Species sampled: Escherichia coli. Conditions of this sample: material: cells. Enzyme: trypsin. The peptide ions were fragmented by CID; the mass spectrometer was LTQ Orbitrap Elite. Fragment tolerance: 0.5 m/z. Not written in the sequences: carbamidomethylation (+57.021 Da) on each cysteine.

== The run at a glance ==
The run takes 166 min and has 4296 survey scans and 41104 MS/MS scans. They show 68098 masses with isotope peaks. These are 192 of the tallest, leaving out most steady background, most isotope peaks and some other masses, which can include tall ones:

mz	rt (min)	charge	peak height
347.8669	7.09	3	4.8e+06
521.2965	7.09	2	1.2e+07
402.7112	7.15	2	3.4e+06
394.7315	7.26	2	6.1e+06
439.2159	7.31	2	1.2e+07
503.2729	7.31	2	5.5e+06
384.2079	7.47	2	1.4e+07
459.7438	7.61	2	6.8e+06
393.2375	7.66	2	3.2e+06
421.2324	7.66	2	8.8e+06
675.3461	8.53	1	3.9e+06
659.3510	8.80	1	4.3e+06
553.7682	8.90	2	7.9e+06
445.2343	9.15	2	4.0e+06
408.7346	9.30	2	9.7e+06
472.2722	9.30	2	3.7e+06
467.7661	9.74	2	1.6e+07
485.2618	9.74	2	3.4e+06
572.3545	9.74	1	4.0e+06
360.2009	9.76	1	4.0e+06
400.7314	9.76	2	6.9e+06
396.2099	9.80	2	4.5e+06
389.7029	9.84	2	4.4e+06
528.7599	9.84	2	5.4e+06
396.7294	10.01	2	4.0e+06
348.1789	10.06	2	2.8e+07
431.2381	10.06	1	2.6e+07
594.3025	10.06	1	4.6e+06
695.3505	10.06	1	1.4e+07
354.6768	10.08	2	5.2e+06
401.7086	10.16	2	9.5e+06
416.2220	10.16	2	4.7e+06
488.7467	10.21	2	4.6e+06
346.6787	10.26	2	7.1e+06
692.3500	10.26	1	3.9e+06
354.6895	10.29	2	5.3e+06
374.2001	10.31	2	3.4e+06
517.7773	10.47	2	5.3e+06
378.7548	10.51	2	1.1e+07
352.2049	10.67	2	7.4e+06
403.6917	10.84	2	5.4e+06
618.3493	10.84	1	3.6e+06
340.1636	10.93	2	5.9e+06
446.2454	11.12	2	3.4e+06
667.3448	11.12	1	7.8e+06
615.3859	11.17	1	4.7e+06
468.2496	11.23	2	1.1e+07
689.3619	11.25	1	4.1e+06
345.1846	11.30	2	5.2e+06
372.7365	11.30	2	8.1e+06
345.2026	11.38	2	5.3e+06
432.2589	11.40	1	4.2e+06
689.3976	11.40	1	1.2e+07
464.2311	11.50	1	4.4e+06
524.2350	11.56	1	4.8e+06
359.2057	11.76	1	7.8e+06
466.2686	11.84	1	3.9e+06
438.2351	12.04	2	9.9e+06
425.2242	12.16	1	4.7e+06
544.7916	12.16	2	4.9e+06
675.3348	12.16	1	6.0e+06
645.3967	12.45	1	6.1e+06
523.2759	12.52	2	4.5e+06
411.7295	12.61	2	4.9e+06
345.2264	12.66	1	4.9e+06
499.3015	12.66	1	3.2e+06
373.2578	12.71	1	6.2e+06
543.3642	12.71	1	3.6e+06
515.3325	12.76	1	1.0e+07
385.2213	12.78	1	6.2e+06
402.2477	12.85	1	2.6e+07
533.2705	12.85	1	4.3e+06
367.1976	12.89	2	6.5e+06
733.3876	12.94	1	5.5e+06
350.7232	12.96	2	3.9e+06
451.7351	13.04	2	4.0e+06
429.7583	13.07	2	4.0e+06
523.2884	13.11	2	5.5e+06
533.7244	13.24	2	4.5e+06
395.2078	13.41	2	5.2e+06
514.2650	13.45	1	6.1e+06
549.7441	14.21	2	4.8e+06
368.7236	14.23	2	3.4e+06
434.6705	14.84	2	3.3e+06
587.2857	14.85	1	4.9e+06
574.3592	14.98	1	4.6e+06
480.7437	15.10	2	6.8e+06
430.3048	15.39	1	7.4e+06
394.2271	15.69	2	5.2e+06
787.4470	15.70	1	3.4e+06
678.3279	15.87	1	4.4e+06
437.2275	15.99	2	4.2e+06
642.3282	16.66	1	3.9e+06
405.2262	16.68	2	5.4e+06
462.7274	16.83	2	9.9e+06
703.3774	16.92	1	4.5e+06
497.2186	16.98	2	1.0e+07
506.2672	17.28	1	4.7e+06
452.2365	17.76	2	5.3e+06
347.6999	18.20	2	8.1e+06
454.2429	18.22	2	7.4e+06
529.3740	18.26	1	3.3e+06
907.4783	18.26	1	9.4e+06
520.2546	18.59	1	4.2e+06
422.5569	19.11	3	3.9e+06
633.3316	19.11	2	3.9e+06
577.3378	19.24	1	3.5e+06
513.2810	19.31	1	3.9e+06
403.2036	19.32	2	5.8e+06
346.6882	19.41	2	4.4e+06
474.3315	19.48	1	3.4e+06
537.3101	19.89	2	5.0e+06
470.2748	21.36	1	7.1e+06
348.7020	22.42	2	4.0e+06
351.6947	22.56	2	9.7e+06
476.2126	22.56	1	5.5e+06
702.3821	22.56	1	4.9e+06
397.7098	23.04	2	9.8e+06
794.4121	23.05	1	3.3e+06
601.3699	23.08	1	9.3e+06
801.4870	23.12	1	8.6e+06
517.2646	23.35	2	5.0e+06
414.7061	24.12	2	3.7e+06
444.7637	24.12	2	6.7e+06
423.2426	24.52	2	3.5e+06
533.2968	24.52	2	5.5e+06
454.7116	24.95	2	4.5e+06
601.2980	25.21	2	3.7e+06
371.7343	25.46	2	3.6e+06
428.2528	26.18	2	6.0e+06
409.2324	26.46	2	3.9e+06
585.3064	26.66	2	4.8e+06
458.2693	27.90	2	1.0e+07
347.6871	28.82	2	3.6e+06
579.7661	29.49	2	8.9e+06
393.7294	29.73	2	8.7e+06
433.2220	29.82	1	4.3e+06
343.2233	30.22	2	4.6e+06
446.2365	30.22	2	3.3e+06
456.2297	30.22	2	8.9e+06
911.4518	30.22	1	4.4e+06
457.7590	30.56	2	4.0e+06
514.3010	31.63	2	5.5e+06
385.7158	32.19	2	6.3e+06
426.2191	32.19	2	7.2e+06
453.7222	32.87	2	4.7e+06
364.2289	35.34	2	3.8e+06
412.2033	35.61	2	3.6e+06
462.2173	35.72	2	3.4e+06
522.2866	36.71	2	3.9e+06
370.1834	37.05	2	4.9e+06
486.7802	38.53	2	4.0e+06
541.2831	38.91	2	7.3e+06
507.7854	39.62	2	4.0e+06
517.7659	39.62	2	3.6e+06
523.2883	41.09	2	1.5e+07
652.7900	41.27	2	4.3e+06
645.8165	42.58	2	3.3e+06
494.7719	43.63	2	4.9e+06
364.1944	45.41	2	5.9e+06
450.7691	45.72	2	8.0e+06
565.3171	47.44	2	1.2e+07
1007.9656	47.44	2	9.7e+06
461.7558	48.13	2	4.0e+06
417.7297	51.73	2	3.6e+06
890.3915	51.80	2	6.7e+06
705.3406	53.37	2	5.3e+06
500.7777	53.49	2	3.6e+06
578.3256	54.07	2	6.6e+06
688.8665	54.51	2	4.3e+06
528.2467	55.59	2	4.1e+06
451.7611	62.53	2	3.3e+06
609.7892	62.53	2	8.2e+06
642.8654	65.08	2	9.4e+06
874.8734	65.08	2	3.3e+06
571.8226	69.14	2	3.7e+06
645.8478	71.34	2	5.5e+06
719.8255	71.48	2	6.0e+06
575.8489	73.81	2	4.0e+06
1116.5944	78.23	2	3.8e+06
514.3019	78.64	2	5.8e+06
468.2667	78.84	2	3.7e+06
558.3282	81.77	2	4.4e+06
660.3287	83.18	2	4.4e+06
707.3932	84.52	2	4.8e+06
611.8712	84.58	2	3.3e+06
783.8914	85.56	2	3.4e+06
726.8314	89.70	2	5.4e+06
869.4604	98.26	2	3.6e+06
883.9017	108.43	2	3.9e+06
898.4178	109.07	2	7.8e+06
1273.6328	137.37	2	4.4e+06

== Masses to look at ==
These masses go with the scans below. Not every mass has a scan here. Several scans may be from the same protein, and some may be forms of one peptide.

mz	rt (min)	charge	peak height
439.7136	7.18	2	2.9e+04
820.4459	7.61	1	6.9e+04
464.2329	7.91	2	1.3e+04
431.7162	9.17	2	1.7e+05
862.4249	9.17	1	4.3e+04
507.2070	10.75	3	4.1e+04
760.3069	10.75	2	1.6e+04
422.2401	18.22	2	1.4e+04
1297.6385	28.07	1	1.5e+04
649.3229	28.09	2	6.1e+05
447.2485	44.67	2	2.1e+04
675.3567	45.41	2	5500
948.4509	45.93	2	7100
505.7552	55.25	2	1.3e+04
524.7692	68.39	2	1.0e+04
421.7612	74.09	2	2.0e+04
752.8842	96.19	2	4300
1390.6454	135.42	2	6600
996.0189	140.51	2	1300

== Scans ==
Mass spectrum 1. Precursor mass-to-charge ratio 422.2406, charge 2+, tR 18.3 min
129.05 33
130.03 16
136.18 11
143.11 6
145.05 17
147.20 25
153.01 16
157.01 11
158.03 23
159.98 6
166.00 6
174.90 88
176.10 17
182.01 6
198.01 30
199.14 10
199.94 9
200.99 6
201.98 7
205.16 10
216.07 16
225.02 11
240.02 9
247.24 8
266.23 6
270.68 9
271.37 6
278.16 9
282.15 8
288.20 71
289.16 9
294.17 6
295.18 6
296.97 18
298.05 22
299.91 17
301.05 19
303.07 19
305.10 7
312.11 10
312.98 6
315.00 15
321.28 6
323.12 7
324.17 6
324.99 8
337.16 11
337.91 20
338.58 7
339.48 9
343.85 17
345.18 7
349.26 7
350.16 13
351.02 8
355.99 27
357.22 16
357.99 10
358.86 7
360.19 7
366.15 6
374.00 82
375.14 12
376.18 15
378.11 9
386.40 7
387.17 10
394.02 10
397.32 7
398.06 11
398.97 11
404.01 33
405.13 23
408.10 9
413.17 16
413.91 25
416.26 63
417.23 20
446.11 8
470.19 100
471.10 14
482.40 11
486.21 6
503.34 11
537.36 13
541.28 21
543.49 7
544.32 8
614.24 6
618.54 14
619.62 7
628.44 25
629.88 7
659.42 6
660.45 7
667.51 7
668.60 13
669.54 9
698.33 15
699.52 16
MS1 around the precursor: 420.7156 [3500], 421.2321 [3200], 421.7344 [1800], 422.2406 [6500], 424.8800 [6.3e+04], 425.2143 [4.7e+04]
Candidate: GSASAPVVR
Probability: 0.99
Source protein: 5-keto-4-deoxy-D-glucarate aldolase (garL, Q8XAE3)
Marked peaks: 174.90 [y1], 470.19 [y4], 541.28 [y5], 628.44 [y6], 699.52 [y7], 145.05 [b2], 216.07 [b3], 303.07 [b4], 374.00 [b5], 157.01 [y1-18], 198.01 [b3-18], 413.17 [precursor-18(2+)], 375.14 [b5 iso1]

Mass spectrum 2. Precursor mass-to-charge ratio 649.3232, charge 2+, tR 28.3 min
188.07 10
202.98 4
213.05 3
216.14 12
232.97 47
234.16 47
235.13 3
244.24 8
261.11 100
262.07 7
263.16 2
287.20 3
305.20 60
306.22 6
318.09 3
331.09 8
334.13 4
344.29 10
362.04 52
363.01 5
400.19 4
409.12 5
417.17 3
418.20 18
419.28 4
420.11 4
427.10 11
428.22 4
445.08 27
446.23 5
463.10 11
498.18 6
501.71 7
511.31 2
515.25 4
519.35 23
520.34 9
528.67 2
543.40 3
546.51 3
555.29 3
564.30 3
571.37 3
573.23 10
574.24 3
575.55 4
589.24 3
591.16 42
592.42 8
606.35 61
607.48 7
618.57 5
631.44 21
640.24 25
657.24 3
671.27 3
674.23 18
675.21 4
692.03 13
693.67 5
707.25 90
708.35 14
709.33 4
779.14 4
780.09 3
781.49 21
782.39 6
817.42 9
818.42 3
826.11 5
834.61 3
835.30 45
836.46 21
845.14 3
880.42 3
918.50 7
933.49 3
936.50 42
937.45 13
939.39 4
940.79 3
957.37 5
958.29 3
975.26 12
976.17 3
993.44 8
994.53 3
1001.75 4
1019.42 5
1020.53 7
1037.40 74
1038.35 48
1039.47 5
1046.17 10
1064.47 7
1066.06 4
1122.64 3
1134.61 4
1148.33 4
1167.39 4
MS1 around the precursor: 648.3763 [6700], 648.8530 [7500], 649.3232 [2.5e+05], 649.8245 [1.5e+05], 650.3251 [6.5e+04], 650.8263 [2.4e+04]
Candidate: METTQTSTIASK
Probability: 0.99
Source protein: Serine transporter SdaC (sdaC, P0AAD7)
Marked peaks: 234.16 [y2], 305.20 [y3], 418.20 [y4], 519.35 [y5], 606.35 [y6], 707.25 [y7], 835.30 [y8], 936.50 [y9], 1037.40 [y10], 261.11 [b2], 362.04 [b3], 463.10 [b4], 591.16 [b5], 692.03 [b6], 779.14 [b7], 880.42 [b8], 993.44 [b9], 1064.47 [b10], 216.14 [y2-18], 287.20 [y3-18], 400.19 [y4-18], 589.24 [y6-17], 817.42 [y8-18], 918.50 [y9-18], 1019.42 [y10-18], 1020.53 [y10-17], 445.08 [b4-18], 573.23 [b5-18], 674.23 [b6-18], 975.26 [b9-18], 232.97 [a2], 334.13 [a3], 640.24 [precursor-18(2+)], 363.01 [b3 iso1], 419.28 [y4 iso1], 446.23 [b4-18 iso1], 520.34 [y5 iso1], 607.48 [y6 iso1], 708.35 [y7 iso1], 836.46 [y8 iso1], 937.45 [y9 iso1], 976.17 [b9-18 iso1], 994.53 [b9 iso1], 1038.35 [y10 iso1]

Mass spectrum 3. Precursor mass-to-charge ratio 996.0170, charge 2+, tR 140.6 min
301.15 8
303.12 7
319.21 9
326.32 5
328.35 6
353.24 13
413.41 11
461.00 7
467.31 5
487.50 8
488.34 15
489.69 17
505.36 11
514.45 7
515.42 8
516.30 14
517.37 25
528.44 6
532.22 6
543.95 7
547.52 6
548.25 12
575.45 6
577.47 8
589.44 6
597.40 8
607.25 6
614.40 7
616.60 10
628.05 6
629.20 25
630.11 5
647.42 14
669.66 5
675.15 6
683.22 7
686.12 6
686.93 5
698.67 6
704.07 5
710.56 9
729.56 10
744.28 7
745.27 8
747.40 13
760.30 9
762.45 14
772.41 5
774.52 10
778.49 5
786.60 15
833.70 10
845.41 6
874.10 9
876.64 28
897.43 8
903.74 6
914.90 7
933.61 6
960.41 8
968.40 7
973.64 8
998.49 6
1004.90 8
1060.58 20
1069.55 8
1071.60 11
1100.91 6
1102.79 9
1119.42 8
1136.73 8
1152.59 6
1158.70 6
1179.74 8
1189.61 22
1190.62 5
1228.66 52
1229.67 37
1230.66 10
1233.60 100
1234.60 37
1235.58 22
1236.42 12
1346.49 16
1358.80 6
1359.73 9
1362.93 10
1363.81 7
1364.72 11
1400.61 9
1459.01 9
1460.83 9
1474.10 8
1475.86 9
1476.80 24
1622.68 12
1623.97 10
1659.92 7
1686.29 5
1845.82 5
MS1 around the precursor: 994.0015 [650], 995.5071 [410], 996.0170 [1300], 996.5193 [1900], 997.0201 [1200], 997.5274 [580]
Candidate: (pyro)-QAVAYLEPFIEASKEQGK
Probability: 0.99
Source protein: Methionine synthase (metH, P13009)
Marked peaks: 589.44 [y5], 747.40 [y7], 876.64 [y8], 1136.73 [y10], 1233.60 [y11], 1362.93 [y12], 1475.86 [y13], 353.24 [b4], 516.30 [b5], 629.20 [b6], 1659.92 [b15], 488.34 [a5], 729.56 [y13-18(2+) or y7-18], 630.11 [b6 iso1], 1234.60 [y11 iso1], 1363.81 [y12 iso1]

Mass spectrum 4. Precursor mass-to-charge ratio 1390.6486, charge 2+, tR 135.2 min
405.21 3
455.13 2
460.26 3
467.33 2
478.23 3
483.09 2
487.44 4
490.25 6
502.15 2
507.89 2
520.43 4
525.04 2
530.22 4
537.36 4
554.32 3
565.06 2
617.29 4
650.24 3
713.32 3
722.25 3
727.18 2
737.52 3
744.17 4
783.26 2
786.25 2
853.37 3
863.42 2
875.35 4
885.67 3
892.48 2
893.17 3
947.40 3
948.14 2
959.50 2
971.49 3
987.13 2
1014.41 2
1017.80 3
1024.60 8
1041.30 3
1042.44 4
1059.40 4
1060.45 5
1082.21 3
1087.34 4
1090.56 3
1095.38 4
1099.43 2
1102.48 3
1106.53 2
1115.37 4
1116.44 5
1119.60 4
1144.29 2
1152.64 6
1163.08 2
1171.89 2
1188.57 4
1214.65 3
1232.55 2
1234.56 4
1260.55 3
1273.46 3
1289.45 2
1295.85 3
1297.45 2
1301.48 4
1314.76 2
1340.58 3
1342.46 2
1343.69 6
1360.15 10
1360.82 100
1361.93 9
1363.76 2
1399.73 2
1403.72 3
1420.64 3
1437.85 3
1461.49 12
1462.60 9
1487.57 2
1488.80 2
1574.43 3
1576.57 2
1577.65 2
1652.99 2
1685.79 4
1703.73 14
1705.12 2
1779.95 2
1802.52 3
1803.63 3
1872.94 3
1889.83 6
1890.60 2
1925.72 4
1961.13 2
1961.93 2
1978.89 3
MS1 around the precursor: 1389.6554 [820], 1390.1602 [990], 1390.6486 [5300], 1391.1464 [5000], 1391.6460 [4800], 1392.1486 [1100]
Candidate: AMMDGEANASVELTPNMAGPAFDALEK
Probability: 0.90
Source protein: Galactofuranose-binding protein YtfQ (ytfQ, P39325)
Marked peaks: 460.26 [y4], 722.25 [y6], 947.40 [y9], 1360.82 [y13], 1461.49 [y14], 1703.73 [y16], 1889.83 [y18], 1420.64 [b14], 1685.79 [y16-18], 1059.40 [b11-18], 1060.45 [b11-17], 1301.48 [b13-18], 478.23 [a5], 1361.93 [y13 iso1], 1462.60 [y14 iso1]

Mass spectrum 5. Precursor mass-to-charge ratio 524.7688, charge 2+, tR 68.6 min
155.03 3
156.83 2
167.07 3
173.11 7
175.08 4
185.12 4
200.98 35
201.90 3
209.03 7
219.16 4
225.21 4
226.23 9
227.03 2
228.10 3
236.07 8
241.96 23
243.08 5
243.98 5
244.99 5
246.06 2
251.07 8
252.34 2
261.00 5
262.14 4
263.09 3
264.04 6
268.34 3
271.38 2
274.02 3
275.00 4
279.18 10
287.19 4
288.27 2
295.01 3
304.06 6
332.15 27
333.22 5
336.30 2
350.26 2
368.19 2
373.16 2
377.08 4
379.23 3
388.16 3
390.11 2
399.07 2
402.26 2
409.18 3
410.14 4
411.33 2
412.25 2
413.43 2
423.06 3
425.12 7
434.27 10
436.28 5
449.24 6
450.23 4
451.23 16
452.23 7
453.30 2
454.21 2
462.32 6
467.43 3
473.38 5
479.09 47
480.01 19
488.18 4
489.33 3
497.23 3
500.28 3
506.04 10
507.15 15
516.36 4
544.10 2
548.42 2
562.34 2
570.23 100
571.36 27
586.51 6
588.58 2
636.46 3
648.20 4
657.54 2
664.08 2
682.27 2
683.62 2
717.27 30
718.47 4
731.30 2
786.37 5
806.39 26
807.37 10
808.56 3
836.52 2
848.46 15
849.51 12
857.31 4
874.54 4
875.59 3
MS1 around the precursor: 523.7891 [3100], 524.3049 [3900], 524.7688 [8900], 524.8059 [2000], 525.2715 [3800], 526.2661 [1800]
Candidate: AEMFPAQVR
Probability: 0.99
Source protein: Alpha-ketoglutarate permease (kgtP, P0AEX3)
Marked peaks: 175.08 [y1], 274.02 [y2], 570.23 [y5], 717.27 [y6], 848.46 [y7], 200.98 [b2], 332.15 [b3], 479.09 [b4], 857.31 [b8-17], 304.06 [a3], 480.01 [b4 iso1], 571.36 [y5 iso1]

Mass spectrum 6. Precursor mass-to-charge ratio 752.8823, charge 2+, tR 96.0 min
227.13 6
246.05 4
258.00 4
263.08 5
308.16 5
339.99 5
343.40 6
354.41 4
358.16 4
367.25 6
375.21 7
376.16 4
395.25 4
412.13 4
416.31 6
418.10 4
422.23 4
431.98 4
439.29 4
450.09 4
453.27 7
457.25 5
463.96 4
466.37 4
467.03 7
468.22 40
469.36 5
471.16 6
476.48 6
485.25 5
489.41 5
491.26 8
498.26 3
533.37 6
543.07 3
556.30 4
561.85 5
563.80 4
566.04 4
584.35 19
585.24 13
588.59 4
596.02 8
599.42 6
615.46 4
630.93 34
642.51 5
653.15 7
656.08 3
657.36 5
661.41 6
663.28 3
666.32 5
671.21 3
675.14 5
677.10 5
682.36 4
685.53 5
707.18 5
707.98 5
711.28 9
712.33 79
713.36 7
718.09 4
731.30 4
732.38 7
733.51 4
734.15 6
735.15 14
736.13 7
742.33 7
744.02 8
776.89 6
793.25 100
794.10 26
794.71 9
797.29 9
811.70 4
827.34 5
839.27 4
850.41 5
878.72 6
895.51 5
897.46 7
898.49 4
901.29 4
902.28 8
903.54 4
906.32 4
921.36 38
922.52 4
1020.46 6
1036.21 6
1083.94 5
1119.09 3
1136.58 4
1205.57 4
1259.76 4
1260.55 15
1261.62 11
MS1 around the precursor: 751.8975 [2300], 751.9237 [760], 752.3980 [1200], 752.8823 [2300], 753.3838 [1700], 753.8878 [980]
Candidate: MLPELQPYTQER
Probability: 0.99
Source protein: Uncharacterized protein YahJ (yahJ, P77554)
Marked peaks: 793.25 [y6], 921.36 [y7], 1260.55 [y10], 630.93 [y10(2+)], 471.16 [b4], 584.35 [b5], 712.33 [b6], 227.13 [b2-18], 556.30 [a5], 744.02 [precursor-18(2+)], 713.36 [b6 iso1], 794.10 [y6 iso1], 922.52 [y7 iso1], 1261.62 [y10 iso1]

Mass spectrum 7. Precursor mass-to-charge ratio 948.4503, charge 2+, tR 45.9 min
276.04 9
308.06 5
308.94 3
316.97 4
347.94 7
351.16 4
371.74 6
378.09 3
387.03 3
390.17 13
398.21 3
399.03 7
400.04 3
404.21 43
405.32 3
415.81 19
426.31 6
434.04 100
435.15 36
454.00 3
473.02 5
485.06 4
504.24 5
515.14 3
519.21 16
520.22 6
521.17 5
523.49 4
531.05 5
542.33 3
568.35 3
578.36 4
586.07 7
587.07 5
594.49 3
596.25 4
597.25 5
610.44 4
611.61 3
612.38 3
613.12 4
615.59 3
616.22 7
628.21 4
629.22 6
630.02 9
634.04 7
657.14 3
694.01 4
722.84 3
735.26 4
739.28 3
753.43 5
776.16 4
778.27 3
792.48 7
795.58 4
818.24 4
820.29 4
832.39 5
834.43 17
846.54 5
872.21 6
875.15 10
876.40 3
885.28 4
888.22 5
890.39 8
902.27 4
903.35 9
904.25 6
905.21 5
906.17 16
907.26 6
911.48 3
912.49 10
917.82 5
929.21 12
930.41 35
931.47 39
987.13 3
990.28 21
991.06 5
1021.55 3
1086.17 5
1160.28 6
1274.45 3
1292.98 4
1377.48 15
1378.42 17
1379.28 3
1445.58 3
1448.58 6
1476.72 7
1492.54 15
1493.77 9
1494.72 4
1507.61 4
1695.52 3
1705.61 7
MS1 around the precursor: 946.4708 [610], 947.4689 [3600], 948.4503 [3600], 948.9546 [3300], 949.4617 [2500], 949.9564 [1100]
Candidate: TFAANTIRDNGTDDQTR
Probability: 0.99
Source protein: tRNA N6-adenosine threonylcarbamoyltransferase (tsaD, P05852)
Marked peaks: 276.04 [y2], 404.21 [y3], 519.21 [y4], 634.04 [y5], 735.26 [y6], 906.17 [y8], 875.15 [b8], 990.28 [b9], 1377.48 [b13], 1492.54 [b14], 387.03 [y3-17], 616.22 [y5-18], 888.22 [y8-18], 1160.28 [y10-17], 405.32 [y3 iso1], 520.22 [y4 iso1], 907.26 [y8 iso1]

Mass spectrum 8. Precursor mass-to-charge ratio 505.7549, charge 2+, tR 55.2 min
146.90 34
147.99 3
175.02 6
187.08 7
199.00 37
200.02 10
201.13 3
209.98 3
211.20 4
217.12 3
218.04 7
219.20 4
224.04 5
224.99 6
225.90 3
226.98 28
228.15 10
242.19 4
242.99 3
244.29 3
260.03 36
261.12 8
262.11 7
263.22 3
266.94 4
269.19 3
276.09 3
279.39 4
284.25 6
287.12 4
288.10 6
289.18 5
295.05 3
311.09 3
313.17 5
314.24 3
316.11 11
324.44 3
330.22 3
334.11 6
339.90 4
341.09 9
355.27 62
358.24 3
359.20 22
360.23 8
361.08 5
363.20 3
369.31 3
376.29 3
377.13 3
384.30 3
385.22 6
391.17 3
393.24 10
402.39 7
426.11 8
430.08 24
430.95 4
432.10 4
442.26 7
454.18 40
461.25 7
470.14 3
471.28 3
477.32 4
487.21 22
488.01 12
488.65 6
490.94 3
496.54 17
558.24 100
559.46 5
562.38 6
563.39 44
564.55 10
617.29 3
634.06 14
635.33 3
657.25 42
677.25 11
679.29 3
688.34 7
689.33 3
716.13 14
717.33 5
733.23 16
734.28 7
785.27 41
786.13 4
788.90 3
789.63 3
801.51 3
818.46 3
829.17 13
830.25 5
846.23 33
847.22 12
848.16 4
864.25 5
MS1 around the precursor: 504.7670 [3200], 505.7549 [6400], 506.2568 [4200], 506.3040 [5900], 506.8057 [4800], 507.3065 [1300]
Candidate: EGFNGM(ox)VIK
Probability: 0.99
Source protein: Serine transporter SdaC (sdaC, P0AAD7)
Marked peaks: 146.90 [y1], 260.03 [y2], 359.20 [y3], 563.39 [y5], 677.25 [y6], 187.08 [b2], 334.11 [b3], 341.09 [y3-18], 316.11 [b3-18], 430.08 [b4-18], 487.21 [b5-18], 634.06 [b6-18], 733.23 [b7-18], 846.23 [b8-18], 496.54 [precursor-18(2+)], 564.55 [y5 iso1]

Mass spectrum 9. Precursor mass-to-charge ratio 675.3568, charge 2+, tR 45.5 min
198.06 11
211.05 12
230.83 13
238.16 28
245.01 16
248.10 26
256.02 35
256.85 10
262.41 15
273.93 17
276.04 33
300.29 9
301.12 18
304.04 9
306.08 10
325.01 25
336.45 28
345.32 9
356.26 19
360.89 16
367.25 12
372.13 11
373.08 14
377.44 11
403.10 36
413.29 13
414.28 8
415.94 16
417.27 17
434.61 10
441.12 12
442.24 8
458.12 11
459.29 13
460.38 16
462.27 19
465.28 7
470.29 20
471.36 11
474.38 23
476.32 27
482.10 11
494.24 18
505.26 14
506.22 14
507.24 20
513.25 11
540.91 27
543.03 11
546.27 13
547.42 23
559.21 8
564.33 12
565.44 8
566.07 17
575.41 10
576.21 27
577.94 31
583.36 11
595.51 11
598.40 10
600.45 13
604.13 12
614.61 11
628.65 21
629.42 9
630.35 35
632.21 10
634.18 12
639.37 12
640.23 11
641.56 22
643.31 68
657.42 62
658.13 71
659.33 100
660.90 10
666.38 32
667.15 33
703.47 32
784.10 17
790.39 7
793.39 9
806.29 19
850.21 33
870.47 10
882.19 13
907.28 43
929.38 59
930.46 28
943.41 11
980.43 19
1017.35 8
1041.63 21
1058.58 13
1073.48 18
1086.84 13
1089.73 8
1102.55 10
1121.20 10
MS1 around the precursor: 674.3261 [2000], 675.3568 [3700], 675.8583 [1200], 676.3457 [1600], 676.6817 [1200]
Candidate: DGTM(ox)PEKLTLTK
Probability: 0.99
Source protein: Galactofuranose-binding protein YtfQ (ytfQ, P39325)
Marked peaks: 248.10 [y2], 462.27 [y4], 575.41 [y5], 703.47 [y6], 929.38 [y8], 465.28 [y8(2+)], 273.93 [b3], 1102.55 [b10], 256.02 [b3-18], 403.10 [b4-18], 666.38 [precursor-18(2+)], 667.15 [precursor-17(2+)], 930.46 [y8 iso1]

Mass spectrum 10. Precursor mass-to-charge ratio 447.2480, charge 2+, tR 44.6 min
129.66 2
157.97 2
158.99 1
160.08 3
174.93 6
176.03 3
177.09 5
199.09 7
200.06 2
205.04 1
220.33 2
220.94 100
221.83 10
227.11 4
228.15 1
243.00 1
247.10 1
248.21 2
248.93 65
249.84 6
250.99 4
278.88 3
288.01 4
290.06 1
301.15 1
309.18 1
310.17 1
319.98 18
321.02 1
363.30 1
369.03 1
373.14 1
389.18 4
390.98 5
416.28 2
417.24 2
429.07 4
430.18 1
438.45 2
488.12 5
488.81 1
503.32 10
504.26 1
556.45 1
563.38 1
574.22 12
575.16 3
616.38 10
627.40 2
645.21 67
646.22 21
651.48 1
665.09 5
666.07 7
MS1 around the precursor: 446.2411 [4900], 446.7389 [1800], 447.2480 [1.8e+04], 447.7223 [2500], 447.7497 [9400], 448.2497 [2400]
Candidate: TFAANTIR
Probability: 0.99
Source protein: tRNA N6-adenosine threonylcarbamoyltransferase (tsaD, P05852)
Marked peaks: 174.93 [y1], 288.01 [y2], 389.18 [y3], 503.32 [y4], 574.22 [y5], 645.21 [y6], 248.93 [b2], 319.98 [b3], 390.98 [b4], 157.97 [y1-17], 488.12 [b5-17], 220.94 [a2], 504.26 [y4 iso1], 575.16 [y5 iso1], 646.22 [y6 iso1]

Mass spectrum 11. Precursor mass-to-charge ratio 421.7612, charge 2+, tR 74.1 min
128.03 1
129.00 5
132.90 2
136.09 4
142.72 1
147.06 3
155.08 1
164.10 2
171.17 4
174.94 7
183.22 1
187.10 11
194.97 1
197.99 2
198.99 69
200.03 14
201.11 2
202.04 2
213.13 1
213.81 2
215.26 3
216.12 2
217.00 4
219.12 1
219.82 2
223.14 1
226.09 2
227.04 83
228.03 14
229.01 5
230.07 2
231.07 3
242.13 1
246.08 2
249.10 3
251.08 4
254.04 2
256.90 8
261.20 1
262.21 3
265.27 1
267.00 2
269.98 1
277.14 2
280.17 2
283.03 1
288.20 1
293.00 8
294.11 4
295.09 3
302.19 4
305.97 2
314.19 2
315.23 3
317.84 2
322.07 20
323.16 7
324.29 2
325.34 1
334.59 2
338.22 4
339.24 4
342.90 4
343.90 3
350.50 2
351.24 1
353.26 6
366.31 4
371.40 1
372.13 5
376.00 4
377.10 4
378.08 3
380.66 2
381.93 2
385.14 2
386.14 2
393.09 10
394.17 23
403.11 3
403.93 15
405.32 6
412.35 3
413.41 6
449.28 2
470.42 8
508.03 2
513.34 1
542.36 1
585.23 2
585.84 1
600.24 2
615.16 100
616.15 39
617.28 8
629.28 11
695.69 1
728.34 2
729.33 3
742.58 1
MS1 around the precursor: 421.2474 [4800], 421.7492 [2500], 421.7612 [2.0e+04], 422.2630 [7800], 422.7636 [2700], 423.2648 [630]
Candidate: unassigned

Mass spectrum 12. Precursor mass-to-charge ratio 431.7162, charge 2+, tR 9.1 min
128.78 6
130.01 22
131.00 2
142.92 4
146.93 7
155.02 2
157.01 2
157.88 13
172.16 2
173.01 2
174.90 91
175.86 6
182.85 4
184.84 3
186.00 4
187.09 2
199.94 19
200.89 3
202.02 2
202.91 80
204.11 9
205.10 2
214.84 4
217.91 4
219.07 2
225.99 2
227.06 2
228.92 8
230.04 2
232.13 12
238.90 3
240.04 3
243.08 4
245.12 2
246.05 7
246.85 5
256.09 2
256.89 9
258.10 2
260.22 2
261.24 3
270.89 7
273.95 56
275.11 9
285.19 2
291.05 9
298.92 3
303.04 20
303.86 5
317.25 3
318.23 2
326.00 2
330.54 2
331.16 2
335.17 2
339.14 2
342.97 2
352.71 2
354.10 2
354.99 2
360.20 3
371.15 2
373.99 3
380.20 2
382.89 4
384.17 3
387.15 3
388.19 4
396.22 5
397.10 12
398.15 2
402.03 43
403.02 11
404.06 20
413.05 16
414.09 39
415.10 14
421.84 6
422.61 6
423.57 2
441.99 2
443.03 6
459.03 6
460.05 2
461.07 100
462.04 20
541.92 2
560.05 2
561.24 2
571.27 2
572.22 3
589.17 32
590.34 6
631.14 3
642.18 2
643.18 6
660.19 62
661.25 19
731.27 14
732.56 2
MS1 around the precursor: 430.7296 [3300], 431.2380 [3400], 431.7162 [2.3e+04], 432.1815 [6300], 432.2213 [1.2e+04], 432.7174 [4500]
Candidate: MAAQGTAGR
Probability: 0.99
Source protein: tRNA N6-adenosine threonylcarbamoyltransferase (tsaD, P05852)
Marked peaks: 232.13 [y2], 303.04 [y3], 404.06 [y4], 461.07 [y5], 589.17 [y6], 660.19 [y7], 731.27 [y8], 202.91 [b2], 273.95 [b3], 402.03 [b4], 459.03 [b5], 631.14 [b7], 157.01 [y1-18], 157.88 [y1-17], 642.18 [y7-18], 643.18 [y7-17], 184.84 [b2-18], 441.99 [b5-17], 246.05 [a3], 174.90 [a2 or y1], 403.02 [b4 iso1], 460.05 [b5 iso1], 462.04 [y5 iso1], 590.34 [y6 iso1], 661.25 [y7 iso1]

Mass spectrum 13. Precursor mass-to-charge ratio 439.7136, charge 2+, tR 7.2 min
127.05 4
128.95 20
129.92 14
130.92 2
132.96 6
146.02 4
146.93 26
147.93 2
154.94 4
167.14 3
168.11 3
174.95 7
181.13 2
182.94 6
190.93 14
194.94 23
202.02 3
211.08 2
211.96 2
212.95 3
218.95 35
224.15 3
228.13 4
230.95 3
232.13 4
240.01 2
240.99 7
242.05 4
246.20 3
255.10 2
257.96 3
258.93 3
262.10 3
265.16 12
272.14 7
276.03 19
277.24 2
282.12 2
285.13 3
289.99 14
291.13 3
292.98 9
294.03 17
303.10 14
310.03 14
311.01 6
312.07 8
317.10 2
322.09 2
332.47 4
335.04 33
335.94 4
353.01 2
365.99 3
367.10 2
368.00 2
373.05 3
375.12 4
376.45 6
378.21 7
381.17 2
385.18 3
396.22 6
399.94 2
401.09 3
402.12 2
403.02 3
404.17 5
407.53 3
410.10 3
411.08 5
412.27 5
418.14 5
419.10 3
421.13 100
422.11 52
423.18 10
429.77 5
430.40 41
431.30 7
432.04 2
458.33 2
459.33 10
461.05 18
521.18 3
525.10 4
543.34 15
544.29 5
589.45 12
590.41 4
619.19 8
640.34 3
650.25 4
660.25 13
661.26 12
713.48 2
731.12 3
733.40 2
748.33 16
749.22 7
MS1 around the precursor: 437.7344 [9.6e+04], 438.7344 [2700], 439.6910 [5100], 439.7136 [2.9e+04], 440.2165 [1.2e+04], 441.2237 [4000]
Compared with scan 12, the neutral mass is about 15.99 Da heavier. Shared peaks include that scan's y2, y3, y4, y5 and y7. Moved by the same mass: that scan's b2 to 218.95, b3 to 289.99, b4 to 418.14.
Candidate: M(ox)AAQGTAGR
Probability: 0.99
Source protein: tRNA N6-adenosine threonylcarbamoyltransferase (tsaD, P05852)
Marked peaks: 174.95 [y1], 232.13 [y2], 303.10 [y3], 404.17 [y4], 461.05 [y5], 660.25 [y7], 218.95 [b2], 289.99 [b3], 418.14 [b4], 401.09 [b4-17], 190.93 [a2], 262.10 [a3], 619.19 [a7], 430.40 [precursor-18(2+)]

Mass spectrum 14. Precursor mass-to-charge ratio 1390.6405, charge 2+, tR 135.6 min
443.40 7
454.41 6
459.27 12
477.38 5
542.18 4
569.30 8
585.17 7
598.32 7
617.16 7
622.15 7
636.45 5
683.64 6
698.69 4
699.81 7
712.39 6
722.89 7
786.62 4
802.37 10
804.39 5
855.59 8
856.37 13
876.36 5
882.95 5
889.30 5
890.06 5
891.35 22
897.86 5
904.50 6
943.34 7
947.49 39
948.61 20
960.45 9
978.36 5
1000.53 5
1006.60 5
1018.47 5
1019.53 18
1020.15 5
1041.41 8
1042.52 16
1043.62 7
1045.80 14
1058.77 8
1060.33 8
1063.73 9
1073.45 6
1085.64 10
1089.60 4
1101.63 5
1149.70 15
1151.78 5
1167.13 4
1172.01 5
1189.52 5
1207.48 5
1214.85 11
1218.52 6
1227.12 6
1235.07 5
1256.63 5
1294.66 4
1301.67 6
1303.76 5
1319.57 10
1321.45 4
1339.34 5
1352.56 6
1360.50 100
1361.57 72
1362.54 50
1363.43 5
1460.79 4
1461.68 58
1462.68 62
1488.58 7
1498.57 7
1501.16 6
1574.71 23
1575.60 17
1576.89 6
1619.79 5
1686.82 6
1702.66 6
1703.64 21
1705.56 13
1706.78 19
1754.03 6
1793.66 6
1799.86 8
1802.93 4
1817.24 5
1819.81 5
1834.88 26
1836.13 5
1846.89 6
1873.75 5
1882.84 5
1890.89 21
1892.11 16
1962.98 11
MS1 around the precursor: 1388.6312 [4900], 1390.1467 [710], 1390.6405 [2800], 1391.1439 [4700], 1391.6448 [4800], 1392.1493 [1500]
Same precursor as scan 4 and at about the same time. The peaks in common include that scan's y9, y13, y14 and y16.
Candidate: AMMDGEANASVELTPNMAGPAFDALEK
Probability: 0.90
Source protein: Galactofuranose-binding protein YtfQ (ytfQ, P39325)
Marked peaks: 947.49 [y9], 1018.47 [y10], 1149.70 [y11], 1360.50 [y13], 1461.68 [y14], 1574.71 [y15], 1703.64 [y16], 1802.93 [y17], 891.35 [b9], 978.36 [b10], 1319.57 [b13], 1890.89 [b19], 1000.53 [y10-18], 1686.82 [y16-17], 617.16 [b6-18], 802.37 [b8-18], 960.45 [b10-18], 1060.33 [b11-17], 1189.52 [b12-17], 1301.67 [b13-18], 1873.75 [b19-17], 948.61 [y9 iso1], 1361.57 [y13 iso1], 1462.68 [y14 iso1], 1575.60 [y15 iso1]

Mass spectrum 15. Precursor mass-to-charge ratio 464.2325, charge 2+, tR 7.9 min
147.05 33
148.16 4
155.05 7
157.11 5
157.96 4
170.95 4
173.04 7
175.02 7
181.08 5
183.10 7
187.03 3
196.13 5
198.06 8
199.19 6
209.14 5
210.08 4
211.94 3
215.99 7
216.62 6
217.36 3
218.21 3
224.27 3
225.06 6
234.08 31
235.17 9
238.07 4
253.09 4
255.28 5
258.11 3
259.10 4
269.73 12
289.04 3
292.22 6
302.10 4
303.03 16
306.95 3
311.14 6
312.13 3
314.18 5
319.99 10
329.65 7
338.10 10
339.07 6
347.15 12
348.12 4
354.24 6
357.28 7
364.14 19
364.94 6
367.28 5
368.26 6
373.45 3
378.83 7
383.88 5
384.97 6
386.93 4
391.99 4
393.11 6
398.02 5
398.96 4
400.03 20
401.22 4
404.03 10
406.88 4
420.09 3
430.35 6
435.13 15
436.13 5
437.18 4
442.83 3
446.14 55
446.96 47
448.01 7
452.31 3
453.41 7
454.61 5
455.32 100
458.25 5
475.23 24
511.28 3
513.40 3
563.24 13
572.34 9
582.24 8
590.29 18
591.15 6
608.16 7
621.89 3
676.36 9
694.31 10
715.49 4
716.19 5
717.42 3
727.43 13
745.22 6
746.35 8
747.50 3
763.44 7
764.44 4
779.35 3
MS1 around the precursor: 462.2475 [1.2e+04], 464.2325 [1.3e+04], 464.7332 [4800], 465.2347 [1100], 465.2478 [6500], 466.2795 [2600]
Candidate: EAHDQISK
Probability: 0.99
Source protein: Uncharacterized protein YddB (yddB, P31827)
Marked peaks: 147.05 [y1], 234.08 [y2], 347.15 [y3], 475.23 [y4], 590.29 [y5], 727.43 [y6], 364.14 [y6(2+)], 338.10 [b3], 694.31 [b6], 458.25 [y4-17], 572.34 [y5-18], 183.10 [b2-18], 319.99 [b3-18], 435.13 [b4-18], 563.24 [b5-18], 676.36 [b6-18], 173.04 [a2], 455.32 [precursor-18(2+)], 436.13 [b4-18 iso1], 591.15 [y5 iso1]

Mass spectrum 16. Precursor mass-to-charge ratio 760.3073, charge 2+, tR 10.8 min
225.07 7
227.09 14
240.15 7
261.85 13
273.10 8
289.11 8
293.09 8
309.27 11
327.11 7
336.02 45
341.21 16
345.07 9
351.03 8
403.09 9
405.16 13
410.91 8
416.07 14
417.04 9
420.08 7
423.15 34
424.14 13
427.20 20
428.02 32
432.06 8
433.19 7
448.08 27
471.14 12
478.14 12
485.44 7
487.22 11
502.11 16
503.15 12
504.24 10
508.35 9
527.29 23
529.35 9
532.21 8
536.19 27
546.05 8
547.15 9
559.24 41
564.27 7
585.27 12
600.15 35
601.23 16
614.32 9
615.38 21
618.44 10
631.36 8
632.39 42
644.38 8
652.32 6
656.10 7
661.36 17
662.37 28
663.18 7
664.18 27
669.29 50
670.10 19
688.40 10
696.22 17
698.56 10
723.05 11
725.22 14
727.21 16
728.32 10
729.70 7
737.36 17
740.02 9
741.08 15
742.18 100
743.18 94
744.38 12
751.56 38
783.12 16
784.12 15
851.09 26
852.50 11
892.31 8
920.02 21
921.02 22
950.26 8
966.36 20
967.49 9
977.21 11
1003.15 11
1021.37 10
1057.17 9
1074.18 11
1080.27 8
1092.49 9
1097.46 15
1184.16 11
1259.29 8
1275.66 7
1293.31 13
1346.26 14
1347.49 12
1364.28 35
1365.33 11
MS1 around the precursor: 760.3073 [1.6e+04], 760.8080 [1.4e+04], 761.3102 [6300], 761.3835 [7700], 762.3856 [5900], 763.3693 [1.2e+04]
Candidate: (pyro)-QSHSMDNHTASNAH
Probability: 0.99
Source protein: Cadaverine/lysine antiporter (cadB, P0AAF0)
Marked peaks: 227.09 [y2], 341.21 [y3], 428.02 [y4], 600.15 [y6], 737.36 [y7], 851.09 [y8], 966.36 [y9], 1097.46 [y10], 661.36 [y12(2+)], 336.02 [b3], 423.15 [b4], 669.29 [b6], 783.12 [b7], 1021.37 [b9], 1092.49 [b10], 1293.31 [b12], 1364.28 [b13], 410.91 [y4-17], 1080.27 [y10-17], 405.16 [b4-18], 536.19 [b5-18], 751.56 [precursor-18(2+)], 424.14 [b4 iso1], 601.23 [y6 iso1], 670.10 [b6 iso1], 967.49 [y9 iso1], 1365.33 [b13 iso1]

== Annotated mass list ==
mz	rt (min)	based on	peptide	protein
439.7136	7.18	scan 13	M(ox)AAQGTAGR	tsaD
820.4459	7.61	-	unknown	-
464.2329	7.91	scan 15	EAHDQISK	yddB
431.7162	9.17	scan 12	MAAQGTAGR	tsaD
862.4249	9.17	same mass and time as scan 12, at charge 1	MAAQGTAGR	tsaD
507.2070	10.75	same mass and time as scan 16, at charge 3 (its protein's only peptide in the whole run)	(pyro)-QSHSMDNHTASNAH	cadB (rests on one peptide)
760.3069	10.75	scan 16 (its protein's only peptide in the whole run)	(pyro)-QSHSMDNHTASNAH	cadB (rests on one peptide)
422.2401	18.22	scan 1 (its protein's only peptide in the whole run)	GSASAPVVR	garL (rests on one peptide)
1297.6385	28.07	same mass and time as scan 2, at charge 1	METTQTSTIASK	sdaC
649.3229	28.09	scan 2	METTQTSTIASK	sdaC
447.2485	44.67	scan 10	TFAANTIR	tsaD
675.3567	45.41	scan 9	DGTM(ox)PEKLTLTK	ytfQ
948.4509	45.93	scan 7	TFAANTIRDNGTDDQTR	tsaD
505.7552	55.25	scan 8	EGFNGM(ox)VIK	sdaC
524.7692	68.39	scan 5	AEMFPAQVR	kgtP
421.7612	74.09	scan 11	unknown	-
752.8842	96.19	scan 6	MLPELQPYTQER	yahJ
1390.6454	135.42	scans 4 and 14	AMMDGEANASVELTPNMAGPAFDALEK	ytfQ
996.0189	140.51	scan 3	(pyro)-QAVAYLEPFIEASKEQGK	metH

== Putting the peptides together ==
- Scans 2 and 8: 2 peptides of Serine transporter SdaC (sdaC, P0AAD7). These scans cover residues 1-12 and 326-334 of its 429 residues.
- Scans 4, 9 and 14: 2 peptides of Galactofuranose-binding protein YtfQ (ytfQ, P39325). These scans cover residues 256-282 and 286-297 of its 318 residues.
- Scans 7, 10, 12 and 13: 3 peptides of tRNA N6-adenosine threonylcarbamoyltransferase (tsaD, P05852). These scans cover residues 186-194 and 216-232 of its 337 residues.